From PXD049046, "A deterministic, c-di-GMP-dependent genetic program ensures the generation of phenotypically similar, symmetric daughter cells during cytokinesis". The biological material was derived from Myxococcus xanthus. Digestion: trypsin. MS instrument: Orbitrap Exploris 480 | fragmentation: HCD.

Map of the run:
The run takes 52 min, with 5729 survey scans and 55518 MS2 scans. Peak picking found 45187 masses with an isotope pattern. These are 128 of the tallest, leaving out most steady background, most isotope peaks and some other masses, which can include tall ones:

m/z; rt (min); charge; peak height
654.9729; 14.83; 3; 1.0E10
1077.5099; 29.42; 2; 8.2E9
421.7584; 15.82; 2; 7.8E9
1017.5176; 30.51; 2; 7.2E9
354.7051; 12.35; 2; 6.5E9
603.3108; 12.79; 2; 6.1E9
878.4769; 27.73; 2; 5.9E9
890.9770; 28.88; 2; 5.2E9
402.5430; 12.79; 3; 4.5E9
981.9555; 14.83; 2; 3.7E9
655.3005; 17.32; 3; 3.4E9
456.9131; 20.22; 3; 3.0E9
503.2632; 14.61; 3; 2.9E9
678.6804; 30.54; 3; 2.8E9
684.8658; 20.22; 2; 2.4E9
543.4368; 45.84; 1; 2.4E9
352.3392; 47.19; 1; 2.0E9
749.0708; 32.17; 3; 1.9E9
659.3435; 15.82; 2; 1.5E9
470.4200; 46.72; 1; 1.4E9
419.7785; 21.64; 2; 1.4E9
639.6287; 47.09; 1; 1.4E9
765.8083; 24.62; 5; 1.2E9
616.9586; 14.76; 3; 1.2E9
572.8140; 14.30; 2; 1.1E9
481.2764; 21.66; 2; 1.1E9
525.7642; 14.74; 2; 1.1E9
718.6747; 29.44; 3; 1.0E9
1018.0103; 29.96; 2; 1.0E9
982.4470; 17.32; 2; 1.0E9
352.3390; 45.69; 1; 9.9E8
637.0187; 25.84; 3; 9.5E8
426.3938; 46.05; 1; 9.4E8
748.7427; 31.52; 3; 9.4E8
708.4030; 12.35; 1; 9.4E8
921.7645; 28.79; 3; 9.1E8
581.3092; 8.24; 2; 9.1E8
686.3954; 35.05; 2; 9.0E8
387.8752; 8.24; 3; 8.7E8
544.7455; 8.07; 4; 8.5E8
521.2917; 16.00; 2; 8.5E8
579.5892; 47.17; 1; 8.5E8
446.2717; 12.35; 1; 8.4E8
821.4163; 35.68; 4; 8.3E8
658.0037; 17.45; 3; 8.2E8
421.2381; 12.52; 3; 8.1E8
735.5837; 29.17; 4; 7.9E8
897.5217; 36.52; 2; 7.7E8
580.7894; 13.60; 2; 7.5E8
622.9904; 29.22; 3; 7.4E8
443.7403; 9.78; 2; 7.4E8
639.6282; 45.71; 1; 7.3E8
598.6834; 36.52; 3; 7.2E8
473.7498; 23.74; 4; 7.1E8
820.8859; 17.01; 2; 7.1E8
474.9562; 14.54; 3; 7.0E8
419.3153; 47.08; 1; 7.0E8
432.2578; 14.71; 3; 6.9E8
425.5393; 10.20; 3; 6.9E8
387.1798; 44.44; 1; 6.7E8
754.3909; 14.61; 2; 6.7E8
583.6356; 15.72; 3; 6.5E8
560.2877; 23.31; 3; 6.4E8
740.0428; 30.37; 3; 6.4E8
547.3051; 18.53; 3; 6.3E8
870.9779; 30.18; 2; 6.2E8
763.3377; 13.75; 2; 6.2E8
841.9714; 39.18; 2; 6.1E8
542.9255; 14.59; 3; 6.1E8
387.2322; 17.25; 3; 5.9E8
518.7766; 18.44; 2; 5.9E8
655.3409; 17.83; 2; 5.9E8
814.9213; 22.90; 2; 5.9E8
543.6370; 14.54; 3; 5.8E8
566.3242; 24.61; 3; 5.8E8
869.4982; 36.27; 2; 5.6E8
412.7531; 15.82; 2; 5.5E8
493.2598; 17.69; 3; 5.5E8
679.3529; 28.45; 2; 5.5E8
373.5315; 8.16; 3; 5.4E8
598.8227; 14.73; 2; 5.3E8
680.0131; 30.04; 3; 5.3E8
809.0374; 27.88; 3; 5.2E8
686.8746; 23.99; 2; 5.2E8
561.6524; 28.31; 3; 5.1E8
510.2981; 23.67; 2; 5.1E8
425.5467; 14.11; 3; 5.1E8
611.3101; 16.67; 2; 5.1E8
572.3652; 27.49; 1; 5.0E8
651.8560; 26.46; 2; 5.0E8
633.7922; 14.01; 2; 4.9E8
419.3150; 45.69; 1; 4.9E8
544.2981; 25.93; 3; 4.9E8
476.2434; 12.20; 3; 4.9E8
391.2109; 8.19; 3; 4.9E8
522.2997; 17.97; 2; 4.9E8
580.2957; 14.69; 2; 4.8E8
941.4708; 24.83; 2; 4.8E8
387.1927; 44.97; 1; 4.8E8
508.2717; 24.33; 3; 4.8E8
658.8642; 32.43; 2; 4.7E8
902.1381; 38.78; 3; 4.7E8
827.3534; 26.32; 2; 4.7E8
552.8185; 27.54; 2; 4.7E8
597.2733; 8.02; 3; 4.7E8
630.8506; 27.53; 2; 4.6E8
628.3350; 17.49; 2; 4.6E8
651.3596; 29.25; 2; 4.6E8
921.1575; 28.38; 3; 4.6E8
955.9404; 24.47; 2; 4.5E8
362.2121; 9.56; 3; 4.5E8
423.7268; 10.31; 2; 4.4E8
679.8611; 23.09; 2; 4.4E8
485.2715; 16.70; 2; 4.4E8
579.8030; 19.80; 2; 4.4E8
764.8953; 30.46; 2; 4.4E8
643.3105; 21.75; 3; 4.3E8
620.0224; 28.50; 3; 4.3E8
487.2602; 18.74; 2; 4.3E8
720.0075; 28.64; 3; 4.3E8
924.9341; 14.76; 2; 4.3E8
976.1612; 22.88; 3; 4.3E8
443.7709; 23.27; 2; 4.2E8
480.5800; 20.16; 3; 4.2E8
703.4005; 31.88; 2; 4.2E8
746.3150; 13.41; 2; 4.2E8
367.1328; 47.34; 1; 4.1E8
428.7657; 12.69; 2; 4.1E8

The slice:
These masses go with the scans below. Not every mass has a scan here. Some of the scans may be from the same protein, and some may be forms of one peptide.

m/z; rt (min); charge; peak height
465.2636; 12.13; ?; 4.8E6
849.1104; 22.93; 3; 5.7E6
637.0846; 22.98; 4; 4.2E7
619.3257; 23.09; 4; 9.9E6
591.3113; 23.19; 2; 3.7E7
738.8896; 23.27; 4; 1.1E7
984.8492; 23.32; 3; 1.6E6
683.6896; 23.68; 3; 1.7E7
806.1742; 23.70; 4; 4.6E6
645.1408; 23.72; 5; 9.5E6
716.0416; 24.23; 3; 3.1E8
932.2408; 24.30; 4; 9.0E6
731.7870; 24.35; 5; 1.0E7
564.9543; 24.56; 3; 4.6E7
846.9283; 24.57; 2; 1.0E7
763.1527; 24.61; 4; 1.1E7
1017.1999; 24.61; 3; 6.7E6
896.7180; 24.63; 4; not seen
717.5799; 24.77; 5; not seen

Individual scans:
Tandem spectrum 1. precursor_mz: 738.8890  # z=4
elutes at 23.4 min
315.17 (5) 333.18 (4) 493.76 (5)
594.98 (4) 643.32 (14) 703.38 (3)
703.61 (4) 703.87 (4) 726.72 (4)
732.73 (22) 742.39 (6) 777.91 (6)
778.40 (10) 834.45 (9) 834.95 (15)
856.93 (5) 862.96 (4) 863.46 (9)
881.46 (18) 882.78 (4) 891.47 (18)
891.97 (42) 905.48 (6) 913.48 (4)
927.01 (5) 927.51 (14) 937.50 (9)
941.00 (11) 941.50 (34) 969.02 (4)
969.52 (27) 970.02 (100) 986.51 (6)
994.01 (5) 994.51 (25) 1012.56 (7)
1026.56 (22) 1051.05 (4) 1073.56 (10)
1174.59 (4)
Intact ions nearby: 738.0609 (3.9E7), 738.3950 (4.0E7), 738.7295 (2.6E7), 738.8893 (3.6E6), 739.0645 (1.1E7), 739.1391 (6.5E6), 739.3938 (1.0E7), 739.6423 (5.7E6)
Leading candidate: AAPAPAAEKPVEKPGHQVTSPFVGTFYR (prob. 90%)
Ion assignments: y5 643.32, y6 742.39, y8 986.51, y8++ 493.76, y10 1174.59, y24+++ 881.46, y26+++ 937.50, y26++++ 703.38

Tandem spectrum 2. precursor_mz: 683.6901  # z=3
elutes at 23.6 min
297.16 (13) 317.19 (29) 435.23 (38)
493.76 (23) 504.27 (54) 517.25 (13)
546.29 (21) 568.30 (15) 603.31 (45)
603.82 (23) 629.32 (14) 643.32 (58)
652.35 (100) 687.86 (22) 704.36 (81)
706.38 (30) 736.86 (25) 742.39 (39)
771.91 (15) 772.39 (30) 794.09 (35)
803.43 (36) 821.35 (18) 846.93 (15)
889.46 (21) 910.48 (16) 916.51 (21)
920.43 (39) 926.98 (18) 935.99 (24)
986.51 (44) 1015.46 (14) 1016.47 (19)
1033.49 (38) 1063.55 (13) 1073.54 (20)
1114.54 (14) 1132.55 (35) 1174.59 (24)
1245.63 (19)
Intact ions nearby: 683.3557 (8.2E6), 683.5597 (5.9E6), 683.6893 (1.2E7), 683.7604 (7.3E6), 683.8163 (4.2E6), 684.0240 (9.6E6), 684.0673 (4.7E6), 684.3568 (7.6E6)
Against scan 1, this peptide measures about 903.48 Da lighter. Recurring here: scan 1's y5, y6, y8, y8++ and y10.
Leading candidate: VEKPGHQVTSPFVGTFYR (prob. 90%)
Ion assignments: y5 643.32, y6 742.39, y7 889.46, y8 986.51, y8++ 493.76, y9 1073.54, y10 1174.59, y15++ 846.93, b10 1063.55

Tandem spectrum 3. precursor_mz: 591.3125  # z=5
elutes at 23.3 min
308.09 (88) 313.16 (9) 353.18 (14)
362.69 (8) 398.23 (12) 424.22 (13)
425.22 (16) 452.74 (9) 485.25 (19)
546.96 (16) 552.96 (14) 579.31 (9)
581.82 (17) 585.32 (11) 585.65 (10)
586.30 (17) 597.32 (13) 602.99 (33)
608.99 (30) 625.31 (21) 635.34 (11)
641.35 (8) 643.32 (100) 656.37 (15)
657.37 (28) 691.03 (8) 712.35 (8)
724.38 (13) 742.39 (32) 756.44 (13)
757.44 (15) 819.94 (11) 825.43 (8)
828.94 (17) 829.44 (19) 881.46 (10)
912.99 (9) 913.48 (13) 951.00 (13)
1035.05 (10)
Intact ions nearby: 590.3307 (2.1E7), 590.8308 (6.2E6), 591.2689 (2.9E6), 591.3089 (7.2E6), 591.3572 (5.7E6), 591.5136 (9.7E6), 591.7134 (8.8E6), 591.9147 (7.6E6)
Same neutral mass as scan 1, at another charge and at about the same time. The peaks in common include scan 1's y5, y6 and y24+++.
Leading candidate: AAPAPAAEKPVEKPGHQVTSPFVGTFYR (prob. 90%)
Ion assignments: y3 485.25, y4 586.30, y5 643.32, y6 742.39, y22+++ 825.43, y24+++ 881.46, b10++ 452.74, y5-H2O 625.31, y5-H2O++ 313.16, y6-H2O 724.38, y6-H2O++ 362.69

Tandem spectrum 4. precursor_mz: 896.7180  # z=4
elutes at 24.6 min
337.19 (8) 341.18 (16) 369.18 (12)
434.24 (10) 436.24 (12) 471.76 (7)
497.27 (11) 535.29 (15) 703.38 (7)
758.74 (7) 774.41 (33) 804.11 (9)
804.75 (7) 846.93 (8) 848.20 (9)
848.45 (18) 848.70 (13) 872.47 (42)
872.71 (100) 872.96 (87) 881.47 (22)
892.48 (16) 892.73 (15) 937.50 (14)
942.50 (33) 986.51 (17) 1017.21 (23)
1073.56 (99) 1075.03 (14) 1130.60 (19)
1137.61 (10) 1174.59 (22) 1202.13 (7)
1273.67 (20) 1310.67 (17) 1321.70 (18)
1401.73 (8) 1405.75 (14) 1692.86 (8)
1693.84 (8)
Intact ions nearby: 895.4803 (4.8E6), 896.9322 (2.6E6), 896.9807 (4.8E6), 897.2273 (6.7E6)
Against scan 1, this peptide measures about 631.32 Da heavier. Recurring here: scan 1's y8, y10, y24+++ and y26+++.
Leading candidate: PPPAATPAAPAPAAEKPVEKPGHQVTSPFVGTFYR (prob. 90%)
Ion assignments: y8 986.51, y9 1073.56, y10 1174.59, y11 1273.67, y12 1401.73, y15 1692.86, y15++ 846.93, y20++ 1137.61, y20+++ 758.74, y21++ 1202.13, y24++ 1321.70, y24+++ 881.47, y26++ 1405.75, y26+++ 937.50, y29+++ 1017.21, y33+++ 1130.60, y33++++ 848.20, y34++++ 872.47, b5 434.24, b6 535.29, b8 703.38, b9 774.41, b11 942.50, b15 1310.67, b25+++ 804.11, parent-NH3++++ 892.48, internal-PPAA 337.19, internal-PAAT 341.18, internal-PAAE 369.18, internal-PAAEK 497.27, y33++++ 13C 848.45, y33++++ 13C2 848.70, y34++++ 13C 872.71, y34++++ 13C2 872.96, parent-NH3++++ 13C 892.73

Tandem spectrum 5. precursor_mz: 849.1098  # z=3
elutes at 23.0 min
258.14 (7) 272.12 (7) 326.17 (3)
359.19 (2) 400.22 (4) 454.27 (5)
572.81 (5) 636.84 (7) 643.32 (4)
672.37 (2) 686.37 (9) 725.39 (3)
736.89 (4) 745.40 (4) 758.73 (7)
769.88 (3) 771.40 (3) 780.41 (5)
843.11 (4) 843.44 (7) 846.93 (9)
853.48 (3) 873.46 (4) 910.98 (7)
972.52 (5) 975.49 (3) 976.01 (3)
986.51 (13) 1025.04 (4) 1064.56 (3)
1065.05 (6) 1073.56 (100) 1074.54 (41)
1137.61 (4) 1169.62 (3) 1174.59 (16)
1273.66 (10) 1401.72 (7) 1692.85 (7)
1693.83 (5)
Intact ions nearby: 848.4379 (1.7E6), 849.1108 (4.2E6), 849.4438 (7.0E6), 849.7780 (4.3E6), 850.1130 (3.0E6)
Relative to scan 1, the neutral mass is about 407.22 Da lighter. Recurring here: that scan's y5, y8 and y10.
Leading candidate: AAEKPVEKPGHQVTSPFVGTFYR (prob. 99%)
Ion assignments: y5 643.32, y8 986.51, y10 1174.59, y11 1273.66, y12 1401.72, y13++ 769.88, y15 1692.85, y15++ 846.93, y16++ 910.98, y17++ 975.49, y18++ 1025.04, y20++ 1137.61, y20+++ 758.73, b3 272.12, b4 400.22, b7 725.39, b8 853.48, b11++ 572.81, b12++ 636.84, b13++ 686.37, b14++ 736.89, b15++ 780.41, y19-H2O++ 1064.56, y19-NH3++ 1065.05, b15-H2O++ 771.40, parent-H2O+++ 843.11, parent-NH3+++ 843.44, internal-EK 258.14, internal-PVE 326.17, internal-EKPV 454.27

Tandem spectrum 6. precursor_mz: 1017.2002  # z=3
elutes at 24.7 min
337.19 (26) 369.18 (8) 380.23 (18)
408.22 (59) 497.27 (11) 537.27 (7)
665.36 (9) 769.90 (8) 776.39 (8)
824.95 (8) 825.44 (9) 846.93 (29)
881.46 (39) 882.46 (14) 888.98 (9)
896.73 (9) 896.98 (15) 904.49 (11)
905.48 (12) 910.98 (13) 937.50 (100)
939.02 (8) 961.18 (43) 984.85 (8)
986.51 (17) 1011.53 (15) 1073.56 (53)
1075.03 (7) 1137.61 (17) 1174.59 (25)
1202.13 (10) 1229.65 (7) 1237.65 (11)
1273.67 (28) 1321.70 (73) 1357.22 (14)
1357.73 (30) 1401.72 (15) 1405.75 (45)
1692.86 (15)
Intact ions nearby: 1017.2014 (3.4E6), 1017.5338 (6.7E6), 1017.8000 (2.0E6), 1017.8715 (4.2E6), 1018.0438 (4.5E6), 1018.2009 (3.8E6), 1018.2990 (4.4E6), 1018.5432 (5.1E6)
Compared with scan 1, this peptide measures about 97.05 Da heavier. The peaks in common include scan 1's y8, y10 and y26+++.
Leading candidate: PAAPAPAAEKPVEKPGHQVTSPFVGTFYR (prob. 99%)
Ion assignments: y8 986.51, y9 1073.56, y9++ 537.27, y10 1174.59, y11 1273.67, y12 1401.72, y13++ 769.90, y15 1692.86, y15++ 846.93, y16++ 910.98, y20++ 1137.61, y21++ 1202.13, y22++ 1237.65, y24++ 1321.70, y25++ 1357.22, y26++ 1405.75, y26+++ 937.50, y27+++ 961.18, y28+++ 984.85, b4 337.19, b5 408.22, b9 776.39, b10 904.49, b13 1229.65, b14 1357.73, b17++ 824.95, b18++ 888.98, a5 380.23, parent-NH3+++ 1011.53, internal-PAAE 369.18, internal-PAAEK 497.27, b17++ 13C 825.44

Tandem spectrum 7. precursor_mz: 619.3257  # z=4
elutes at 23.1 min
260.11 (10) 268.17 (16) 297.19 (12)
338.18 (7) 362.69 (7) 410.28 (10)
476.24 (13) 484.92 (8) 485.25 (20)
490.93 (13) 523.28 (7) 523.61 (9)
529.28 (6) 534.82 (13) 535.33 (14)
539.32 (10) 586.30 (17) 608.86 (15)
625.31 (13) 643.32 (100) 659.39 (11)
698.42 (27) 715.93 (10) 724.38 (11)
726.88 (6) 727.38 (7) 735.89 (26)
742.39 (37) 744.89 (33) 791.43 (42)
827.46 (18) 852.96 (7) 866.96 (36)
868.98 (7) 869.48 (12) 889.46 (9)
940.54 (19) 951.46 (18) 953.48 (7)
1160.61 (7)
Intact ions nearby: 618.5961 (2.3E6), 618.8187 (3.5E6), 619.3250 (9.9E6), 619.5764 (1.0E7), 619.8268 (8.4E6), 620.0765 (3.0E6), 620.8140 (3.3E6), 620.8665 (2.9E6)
Compared with scan 2, the neutral mass is about 425.23 Da heavier. Shared peaks include scan 2's y5, y6 and y7.
Leading candidate: AEKPVEKPGHQVTSPFVGTFYR (prob. 90%)
Ion assignments: y2 338.18, y3 485.25, y4 586.30, y5 643.32, y6 742.39, y7 889.46, b14++ 744.89, b15+++ 529.28, b16++ 866.96, y5-H2O 625.31, y6-H2O 724.38, y6-H2O++ 362.69, b14-H2O++ 735.89

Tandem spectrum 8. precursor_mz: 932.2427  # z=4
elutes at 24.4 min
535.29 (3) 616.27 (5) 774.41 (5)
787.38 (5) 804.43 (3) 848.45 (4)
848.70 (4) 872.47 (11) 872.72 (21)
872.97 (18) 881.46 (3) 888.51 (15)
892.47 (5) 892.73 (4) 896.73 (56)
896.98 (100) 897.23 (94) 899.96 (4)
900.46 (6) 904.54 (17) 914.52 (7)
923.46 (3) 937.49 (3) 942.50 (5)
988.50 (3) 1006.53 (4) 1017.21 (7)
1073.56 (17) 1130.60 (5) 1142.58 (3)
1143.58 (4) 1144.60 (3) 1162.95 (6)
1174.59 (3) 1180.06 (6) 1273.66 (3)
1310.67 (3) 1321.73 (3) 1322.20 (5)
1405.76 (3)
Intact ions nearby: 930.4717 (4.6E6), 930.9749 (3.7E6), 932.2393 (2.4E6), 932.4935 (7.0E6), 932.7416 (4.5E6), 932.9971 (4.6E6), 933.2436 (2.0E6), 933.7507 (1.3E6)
Leading candidate: AAPPPAATPAAPAPAAEKPVEKPGHQVTSPFVGTFYR (prob. 25%) or something else (prob. 75%)
Ion assignments: y10 1174.59, y11 1273.66, y19++ 1073.56, y24+++ 881.46, y26++ 1405.76, y26+++ 937.49, y29+++ 1017.21, y33+++ 1130.60, y34+++ 1162.95, y34++++ 872.47, y35++++ 896.73, b9 774.41, y34++++ 13C 872.72, y34++++ 13C2 872.97, y35++++ 13C 896.98, y35++++ 13C2 897.23

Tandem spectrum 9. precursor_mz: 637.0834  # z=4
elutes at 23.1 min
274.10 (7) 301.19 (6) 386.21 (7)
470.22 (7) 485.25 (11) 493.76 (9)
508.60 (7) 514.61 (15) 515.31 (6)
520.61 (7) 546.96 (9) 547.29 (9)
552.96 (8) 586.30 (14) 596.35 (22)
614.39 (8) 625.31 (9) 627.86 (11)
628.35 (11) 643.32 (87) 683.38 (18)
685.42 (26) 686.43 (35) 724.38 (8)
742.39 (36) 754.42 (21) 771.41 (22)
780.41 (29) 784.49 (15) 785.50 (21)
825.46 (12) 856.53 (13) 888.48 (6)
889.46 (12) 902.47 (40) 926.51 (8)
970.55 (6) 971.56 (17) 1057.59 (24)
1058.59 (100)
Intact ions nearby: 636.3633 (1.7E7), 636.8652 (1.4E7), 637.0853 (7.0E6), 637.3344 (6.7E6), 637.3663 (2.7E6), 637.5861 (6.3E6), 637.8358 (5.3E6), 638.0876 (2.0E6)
Against scan 7, this peptide measures about 71.03 Da heavier. Shared peaks include scan 7's y3, y4, y5, y6 and y7. Moved by the same mass, divided by the ion's charge: that scan's b14++ to 780.41 (b15++ here), b15+++ to 552.96 (b16+++ here), b16++ to 902.47 (b17++ here).
Leading candidate: AAEKPVEKPGHQVTSPFVGTFYR (prob. 90%)
Ion assignments: y3 485.25, y4 586.30, y5 643.32, y6 742.39, y7 889.46, y8++ 493.76, b15++ 780.41, b15+++ 520.61, b16+++ 552.96, b17++ 902.47, y5-H2O 625.31, y6-H2O 724.38, b15-H2O++ 771.41

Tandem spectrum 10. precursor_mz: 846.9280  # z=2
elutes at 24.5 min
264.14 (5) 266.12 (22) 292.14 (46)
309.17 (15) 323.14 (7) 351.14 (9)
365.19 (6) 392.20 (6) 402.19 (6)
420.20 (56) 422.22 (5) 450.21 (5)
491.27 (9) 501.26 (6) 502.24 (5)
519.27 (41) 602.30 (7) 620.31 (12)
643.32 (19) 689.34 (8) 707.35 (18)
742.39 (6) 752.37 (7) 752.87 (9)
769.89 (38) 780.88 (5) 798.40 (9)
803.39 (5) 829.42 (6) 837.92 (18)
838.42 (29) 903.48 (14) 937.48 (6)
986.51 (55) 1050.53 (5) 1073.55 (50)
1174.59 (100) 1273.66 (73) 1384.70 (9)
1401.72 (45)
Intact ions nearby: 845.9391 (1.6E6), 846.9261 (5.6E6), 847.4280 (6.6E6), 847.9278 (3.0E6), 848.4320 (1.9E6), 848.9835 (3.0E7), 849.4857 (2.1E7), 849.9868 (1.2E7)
Against scan 2, the neutral mass is about 356.21 Da lighter. Recurring here: that scan's y5, y6, y8, y9 and y10. Shifted by that mass: that scan's b10 to 707.35 (b7 here).
Leading candidate: PGHQVTSPFVGTFYR (prob. 99%)
Ion assignments: y5 643.32, y6 742.39, y8 986.51, y9 1073.55, y10 1174.59, y11 1273.66, y12 1401.72, y13++ 769.89, y14++ 798.40, b3 292.14, b4 420.20, b5 519.27, b6 620.31, b7 707.35, b10 1050.53, y12-NH3 1384.70, b4-H2O 402.19, b5-H2O 501.26, b5-NH3 502.24, b6-H2O 602.30, b7-H2O 689.34, a3 264.14, a4 392.20, a5 491.27, parent-H2O++ 837.92, parent-NH3++ 838.42, internal-HQ 266.12, internal-HQV 365.19, internal-GHQV 422.22

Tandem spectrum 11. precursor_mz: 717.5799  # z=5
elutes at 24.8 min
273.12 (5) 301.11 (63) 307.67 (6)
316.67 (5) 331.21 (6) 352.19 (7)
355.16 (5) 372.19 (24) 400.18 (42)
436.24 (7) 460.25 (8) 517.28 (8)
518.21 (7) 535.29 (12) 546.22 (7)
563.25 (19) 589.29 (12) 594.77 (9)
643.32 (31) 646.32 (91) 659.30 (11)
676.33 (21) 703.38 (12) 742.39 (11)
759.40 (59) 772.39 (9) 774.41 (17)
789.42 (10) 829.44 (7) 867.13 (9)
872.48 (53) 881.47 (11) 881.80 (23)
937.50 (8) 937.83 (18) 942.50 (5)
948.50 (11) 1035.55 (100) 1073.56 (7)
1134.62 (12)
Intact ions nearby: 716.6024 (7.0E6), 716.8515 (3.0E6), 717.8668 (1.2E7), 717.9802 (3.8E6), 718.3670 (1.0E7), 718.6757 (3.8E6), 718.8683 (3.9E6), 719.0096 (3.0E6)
Same neutral mass as scan 4, in a different charge state and at about the same time. The peaks in common include scan 4's b6, b8, b9, b11, y24+++ and y26+++.
Leading candidate: PPPAATPAAPAPAAEKPVEKPGHQVTSPFVGTFYR (prob. 60%) or something else (prob. 40%)
Ion assignments: y5 643.32, y6 742.39, y24+++ 881.47, y26+++ 937.50, b6 535.29, b8 703.38, b9 774.41, b11 942.50, b6-H2O 517.28, y24+++ 13C 881.80, y26+++ 13C 937.83

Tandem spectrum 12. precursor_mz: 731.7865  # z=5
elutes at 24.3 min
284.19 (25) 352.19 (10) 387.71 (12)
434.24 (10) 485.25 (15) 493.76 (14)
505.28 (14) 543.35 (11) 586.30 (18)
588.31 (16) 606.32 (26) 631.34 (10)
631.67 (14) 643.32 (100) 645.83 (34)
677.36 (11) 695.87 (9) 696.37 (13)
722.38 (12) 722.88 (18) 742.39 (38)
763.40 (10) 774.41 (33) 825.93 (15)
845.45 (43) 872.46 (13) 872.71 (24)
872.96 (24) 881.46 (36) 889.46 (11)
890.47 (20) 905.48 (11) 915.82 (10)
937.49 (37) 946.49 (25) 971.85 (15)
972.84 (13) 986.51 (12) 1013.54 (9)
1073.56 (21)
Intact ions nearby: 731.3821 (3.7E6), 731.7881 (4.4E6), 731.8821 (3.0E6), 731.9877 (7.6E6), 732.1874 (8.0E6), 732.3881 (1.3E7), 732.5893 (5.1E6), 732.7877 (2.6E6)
Compared with scan 4, this peptide measures about 71.05 Da heavier. Recurring here: that scan's y8, y24+++ and y26+++. Moved by the same mass: that scan's b8 to 774.41 (b9 here), b9 to 845.45 (b10 here), b11 to 1013.54 (b12 here).
Leading candidate: APPPAATPAAPAPAAEKPVEKPGHQVTSPFVGTFYR (prob. 90%)
Ion assignments: y3 485.25, y4 586.30, y5 643.32, y6 742.39, y7 889.46, y8 986.51, y8++ 493.76, y24+++ 881.46, y26+++ 937.49, b5 434.24, b6 505.28, b7 606.32, b9 774.41, b10 845.45, b12 1013.54, b28+++ 890.47, b30+++ 971.85, b7-H2O 588.31

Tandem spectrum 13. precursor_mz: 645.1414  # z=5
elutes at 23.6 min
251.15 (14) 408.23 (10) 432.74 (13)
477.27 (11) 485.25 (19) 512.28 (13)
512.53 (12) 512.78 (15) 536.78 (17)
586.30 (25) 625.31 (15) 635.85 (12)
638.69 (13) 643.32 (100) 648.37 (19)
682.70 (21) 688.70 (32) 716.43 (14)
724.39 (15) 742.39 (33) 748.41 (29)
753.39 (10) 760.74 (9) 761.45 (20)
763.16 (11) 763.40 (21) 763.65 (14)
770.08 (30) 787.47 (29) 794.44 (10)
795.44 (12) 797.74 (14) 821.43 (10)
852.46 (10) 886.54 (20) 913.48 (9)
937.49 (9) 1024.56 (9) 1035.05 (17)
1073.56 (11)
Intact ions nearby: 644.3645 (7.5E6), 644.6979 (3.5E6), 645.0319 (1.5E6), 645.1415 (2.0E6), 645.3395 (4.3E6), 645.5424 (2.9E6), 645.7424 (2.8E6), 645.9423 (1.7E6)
Compared with scan 1, the neutral mass is about 269.14 Da heavier. Recurring here: that scan's y5, y6 and y26+++.
Leading candidate: ATPAAPAPAAEKPVEKPGHQVTSPFVGTFYR (prob. 90%)
Ion assignments: y3 485.25, y4 586.30, y5 643.32, y6 742.39, y9 1073.56, y26+++ 937.49, b9 748.41, b21++ 1024.56, y5-H2O 625.31, y6-H2O 724.39, internal-PAAPA 408.23

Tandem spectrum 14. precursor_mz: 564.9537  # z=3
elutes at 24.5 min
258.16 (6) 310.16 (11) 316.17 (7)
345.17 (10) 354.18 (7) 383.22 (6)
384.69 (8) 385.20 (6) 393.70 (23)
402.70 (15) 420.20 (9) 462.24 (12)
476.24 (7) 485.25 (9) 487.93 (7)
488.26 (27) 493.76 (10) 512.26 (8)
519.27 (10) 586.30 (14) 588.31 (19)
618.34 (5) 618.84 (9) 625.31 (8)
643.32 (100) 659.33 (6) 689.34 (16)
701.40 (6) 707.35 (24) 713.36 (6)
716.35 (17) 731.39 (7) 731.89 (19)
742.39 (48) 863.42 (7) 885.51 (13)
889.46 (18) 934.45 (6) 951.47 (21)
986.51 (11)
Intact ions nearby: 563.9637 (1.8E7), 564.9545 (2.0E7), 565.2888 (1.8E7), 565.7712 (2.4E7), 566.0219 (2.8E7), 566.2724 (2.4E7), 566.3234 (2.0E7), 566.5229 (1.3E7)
Same neutral mass as scan 10, in a different charge state and at about the same time. Recurring here: scan 10's b4, b5, b7, y5, y6 and y8.
Leading candidate: PGHQVTSPFVGTFYR (prob. 99%)
Ion assignments: y3 485.25, y4 586.30, y5 643.32, y6 742.39, y7 889.46, y8 986.51, y8++ 493.76, b4 420.20, b5 519.27, b7 707.35, b7++ 354.18, b8++ 402.70, b9 951.47, b9++ 476.24, y5-H2O 625.31, b7-H2O 689.34, b7-H2O++ 345.17, b8-H2O++ 393.70

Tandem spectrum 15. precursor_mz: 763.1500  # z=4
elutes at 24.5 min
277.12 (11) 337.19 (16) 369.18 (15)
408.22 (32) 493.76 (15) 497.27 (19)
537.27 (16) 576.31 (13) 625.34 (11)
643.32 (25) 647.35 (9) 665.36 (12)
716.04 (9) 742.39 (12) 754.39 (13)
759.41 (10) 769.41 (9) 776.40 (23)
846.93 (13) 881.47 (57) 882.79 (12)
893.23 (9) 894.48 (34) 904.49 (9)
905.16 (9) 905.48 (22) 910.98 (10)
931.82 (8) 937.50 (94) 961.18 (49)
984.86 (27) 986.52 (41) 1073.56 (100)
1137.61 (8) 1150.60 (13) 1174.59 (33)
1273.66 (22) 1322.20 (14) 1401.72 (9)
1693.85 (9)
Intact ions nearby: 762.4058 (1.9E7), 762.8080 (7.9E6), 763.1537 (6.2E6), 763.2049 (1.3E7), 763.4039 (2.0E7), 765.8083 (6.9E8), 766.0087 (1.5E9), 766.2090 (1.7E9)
Same neutral mass as scan 6, in a different charge state and at about the same time. Recurring here: that scan's y11, y12, y15++, y16++, y20++, y26+++, y27+++ and y28+++.
Leading candidate: PAAPAPAAEKPVEKPGHQVTSPFVGTFYR (prob. 99%)
Ion assignments: y5 643.32, y6 742.39, y8 986.52, y8++ 493.76, y9++ 537.27, y10 1174.59, y11 1273.66, y12 1401.72, y15++ 846.93, y16++ 910.98, y19+++ 716.04, y20++ 1137.61, y24+++ 881.47, y25+++ 905.16, y26+++ 937.50, y27+++ 961.18, y28+++ 984.86, b4 337.19, b5 408.22, b7 576.31, b8 647.35, b9 776.40, b10 904.49, internal-PAAE 369.18, internal-PAAEK 497.27

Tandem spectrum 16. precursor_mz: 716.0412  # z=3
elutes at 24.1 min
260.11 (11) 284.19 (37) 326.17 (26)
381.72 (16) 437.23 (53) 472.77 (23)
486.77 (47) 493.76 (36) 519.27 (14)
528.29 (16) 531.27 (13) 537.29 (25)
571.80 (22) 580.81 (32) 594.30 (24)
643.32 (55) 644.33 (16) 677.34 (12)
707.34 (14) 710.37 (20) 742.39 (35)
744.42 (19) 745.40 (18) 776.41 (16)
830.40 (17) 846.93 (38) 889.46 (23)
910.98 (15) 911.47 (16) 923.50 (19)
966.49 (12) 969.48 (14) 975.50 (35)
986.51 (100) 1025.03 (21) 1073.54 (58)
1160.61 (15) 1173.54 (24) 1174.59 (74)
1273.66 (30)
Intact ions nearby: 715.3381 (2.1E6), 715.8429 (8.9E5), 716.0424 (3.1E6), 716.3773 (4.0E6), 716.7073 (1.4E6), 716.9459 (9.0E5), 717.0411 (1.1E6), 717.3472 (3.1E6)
Against scan 2, this peptide measures about 97.05 Da heavier. The peaks in common include that scan's y5, y6, y7, y8, y8++, y9, y10 and y15++. Moved by the same mass: that scan's b10 to 1160.61 (b11 here).
Leading candidate: PVEKPGHQVTSPFVGTFYR (prob. 99%)
Ion assignments: y5 643.32, y6 742.39, y7 889.46, y8 986.51, y8++ 493.76, y9 1073.54, y10 1174.59, y11 1273.66, y15++ 846.93, y16++ 910.98, y17++ 975.50, y18++ 1025.03, b3 326.17, b7 745.40, b8++ 437.23, b9++ 486.77, b10++ 537.29, b11 1160.61, b11++ 580.81, y8-NH3 969.48, y17-H2O++ 966.49, b10-H2O++ 528.29, b11-H2O++ 571.80, parent-NH3+++ 710.37, internal-PGHQV 519.27

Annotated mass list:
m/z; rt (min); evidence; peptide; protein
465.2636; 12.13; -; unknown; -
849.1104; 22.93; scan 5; AAEKPVEKPGHQVTSPFVGTFYR; accB
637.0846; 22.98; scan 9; AAEKPVEKPGHQVTSPFVGTFYR; accB
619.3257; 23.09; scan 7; AEKPVEKPGHQVTSPFVGTFYR; accB
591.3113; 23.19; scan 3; AAPAPAAEKPVEKPGHQVTSPFVGTFYR; accB
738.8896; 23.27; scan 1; AAPAPAAEKPVEKPGHQVTSPFVGTFYR; accB
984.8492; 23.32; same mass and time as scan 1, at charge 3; AAPAPAAEKPVEKPGHQVTSPFVGTFYR; accB
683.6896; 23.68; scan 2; VEKPGHQVTSPFVGTFYR; accB
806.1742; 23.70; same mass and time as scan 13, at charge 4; ATPAAPAPAAEKPVEKPGHQVTSPFVGTFYR; accB
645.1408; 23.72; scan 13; ATPAAPAPAAEKPVEKPGHQVTSPFVGTFYR; accB
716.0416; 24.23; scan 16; PVEKPGHQVTSPFVGTFYR; accB
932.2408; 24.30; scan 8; AAPPPAATPAAPAPAAEKPVEKPGHQVTSPFVGTFYR (only a guess); accB, if the peptide is right
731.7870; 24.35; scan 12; APPPAATPAAPAPAAEKPVEKPGHQVTSPFVGTFYR; accB
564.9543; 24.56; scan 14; PGHQVTSPFVGTFYR; accB
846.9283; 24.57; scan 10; PGHQVTSPFVGTFYR; accB
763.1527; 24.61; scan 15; PAAPAPAAEKPVEKPGHQVTSPFVGTFYR; accB
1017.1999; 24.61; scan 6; PAAPAPAAEKPVEKPGHQVTSPFVGTFYR; accB
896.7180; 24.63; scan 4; PPPAATPAAPAPAAEKPVEKPGHQVTSPFVGTFYR; accB
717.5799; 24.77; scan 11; PPPAATPAAPAPAAEKPVEKPGHQVTSPFVGTFYR (uncertain); accB, if the peptide is right

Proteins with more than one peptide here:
- Scans 1, 2, 3, 4, 5, 6, 7, 9, 10, 12, 13, 14, 15 and 16: 10 peptides of Biotin carboxyl carrier protein of acetyl-CoA carboxylase (accB, Q1D0B8). These scans cover residues 99-134 of its 199 residues. Scans 8 and 11 may belong here too.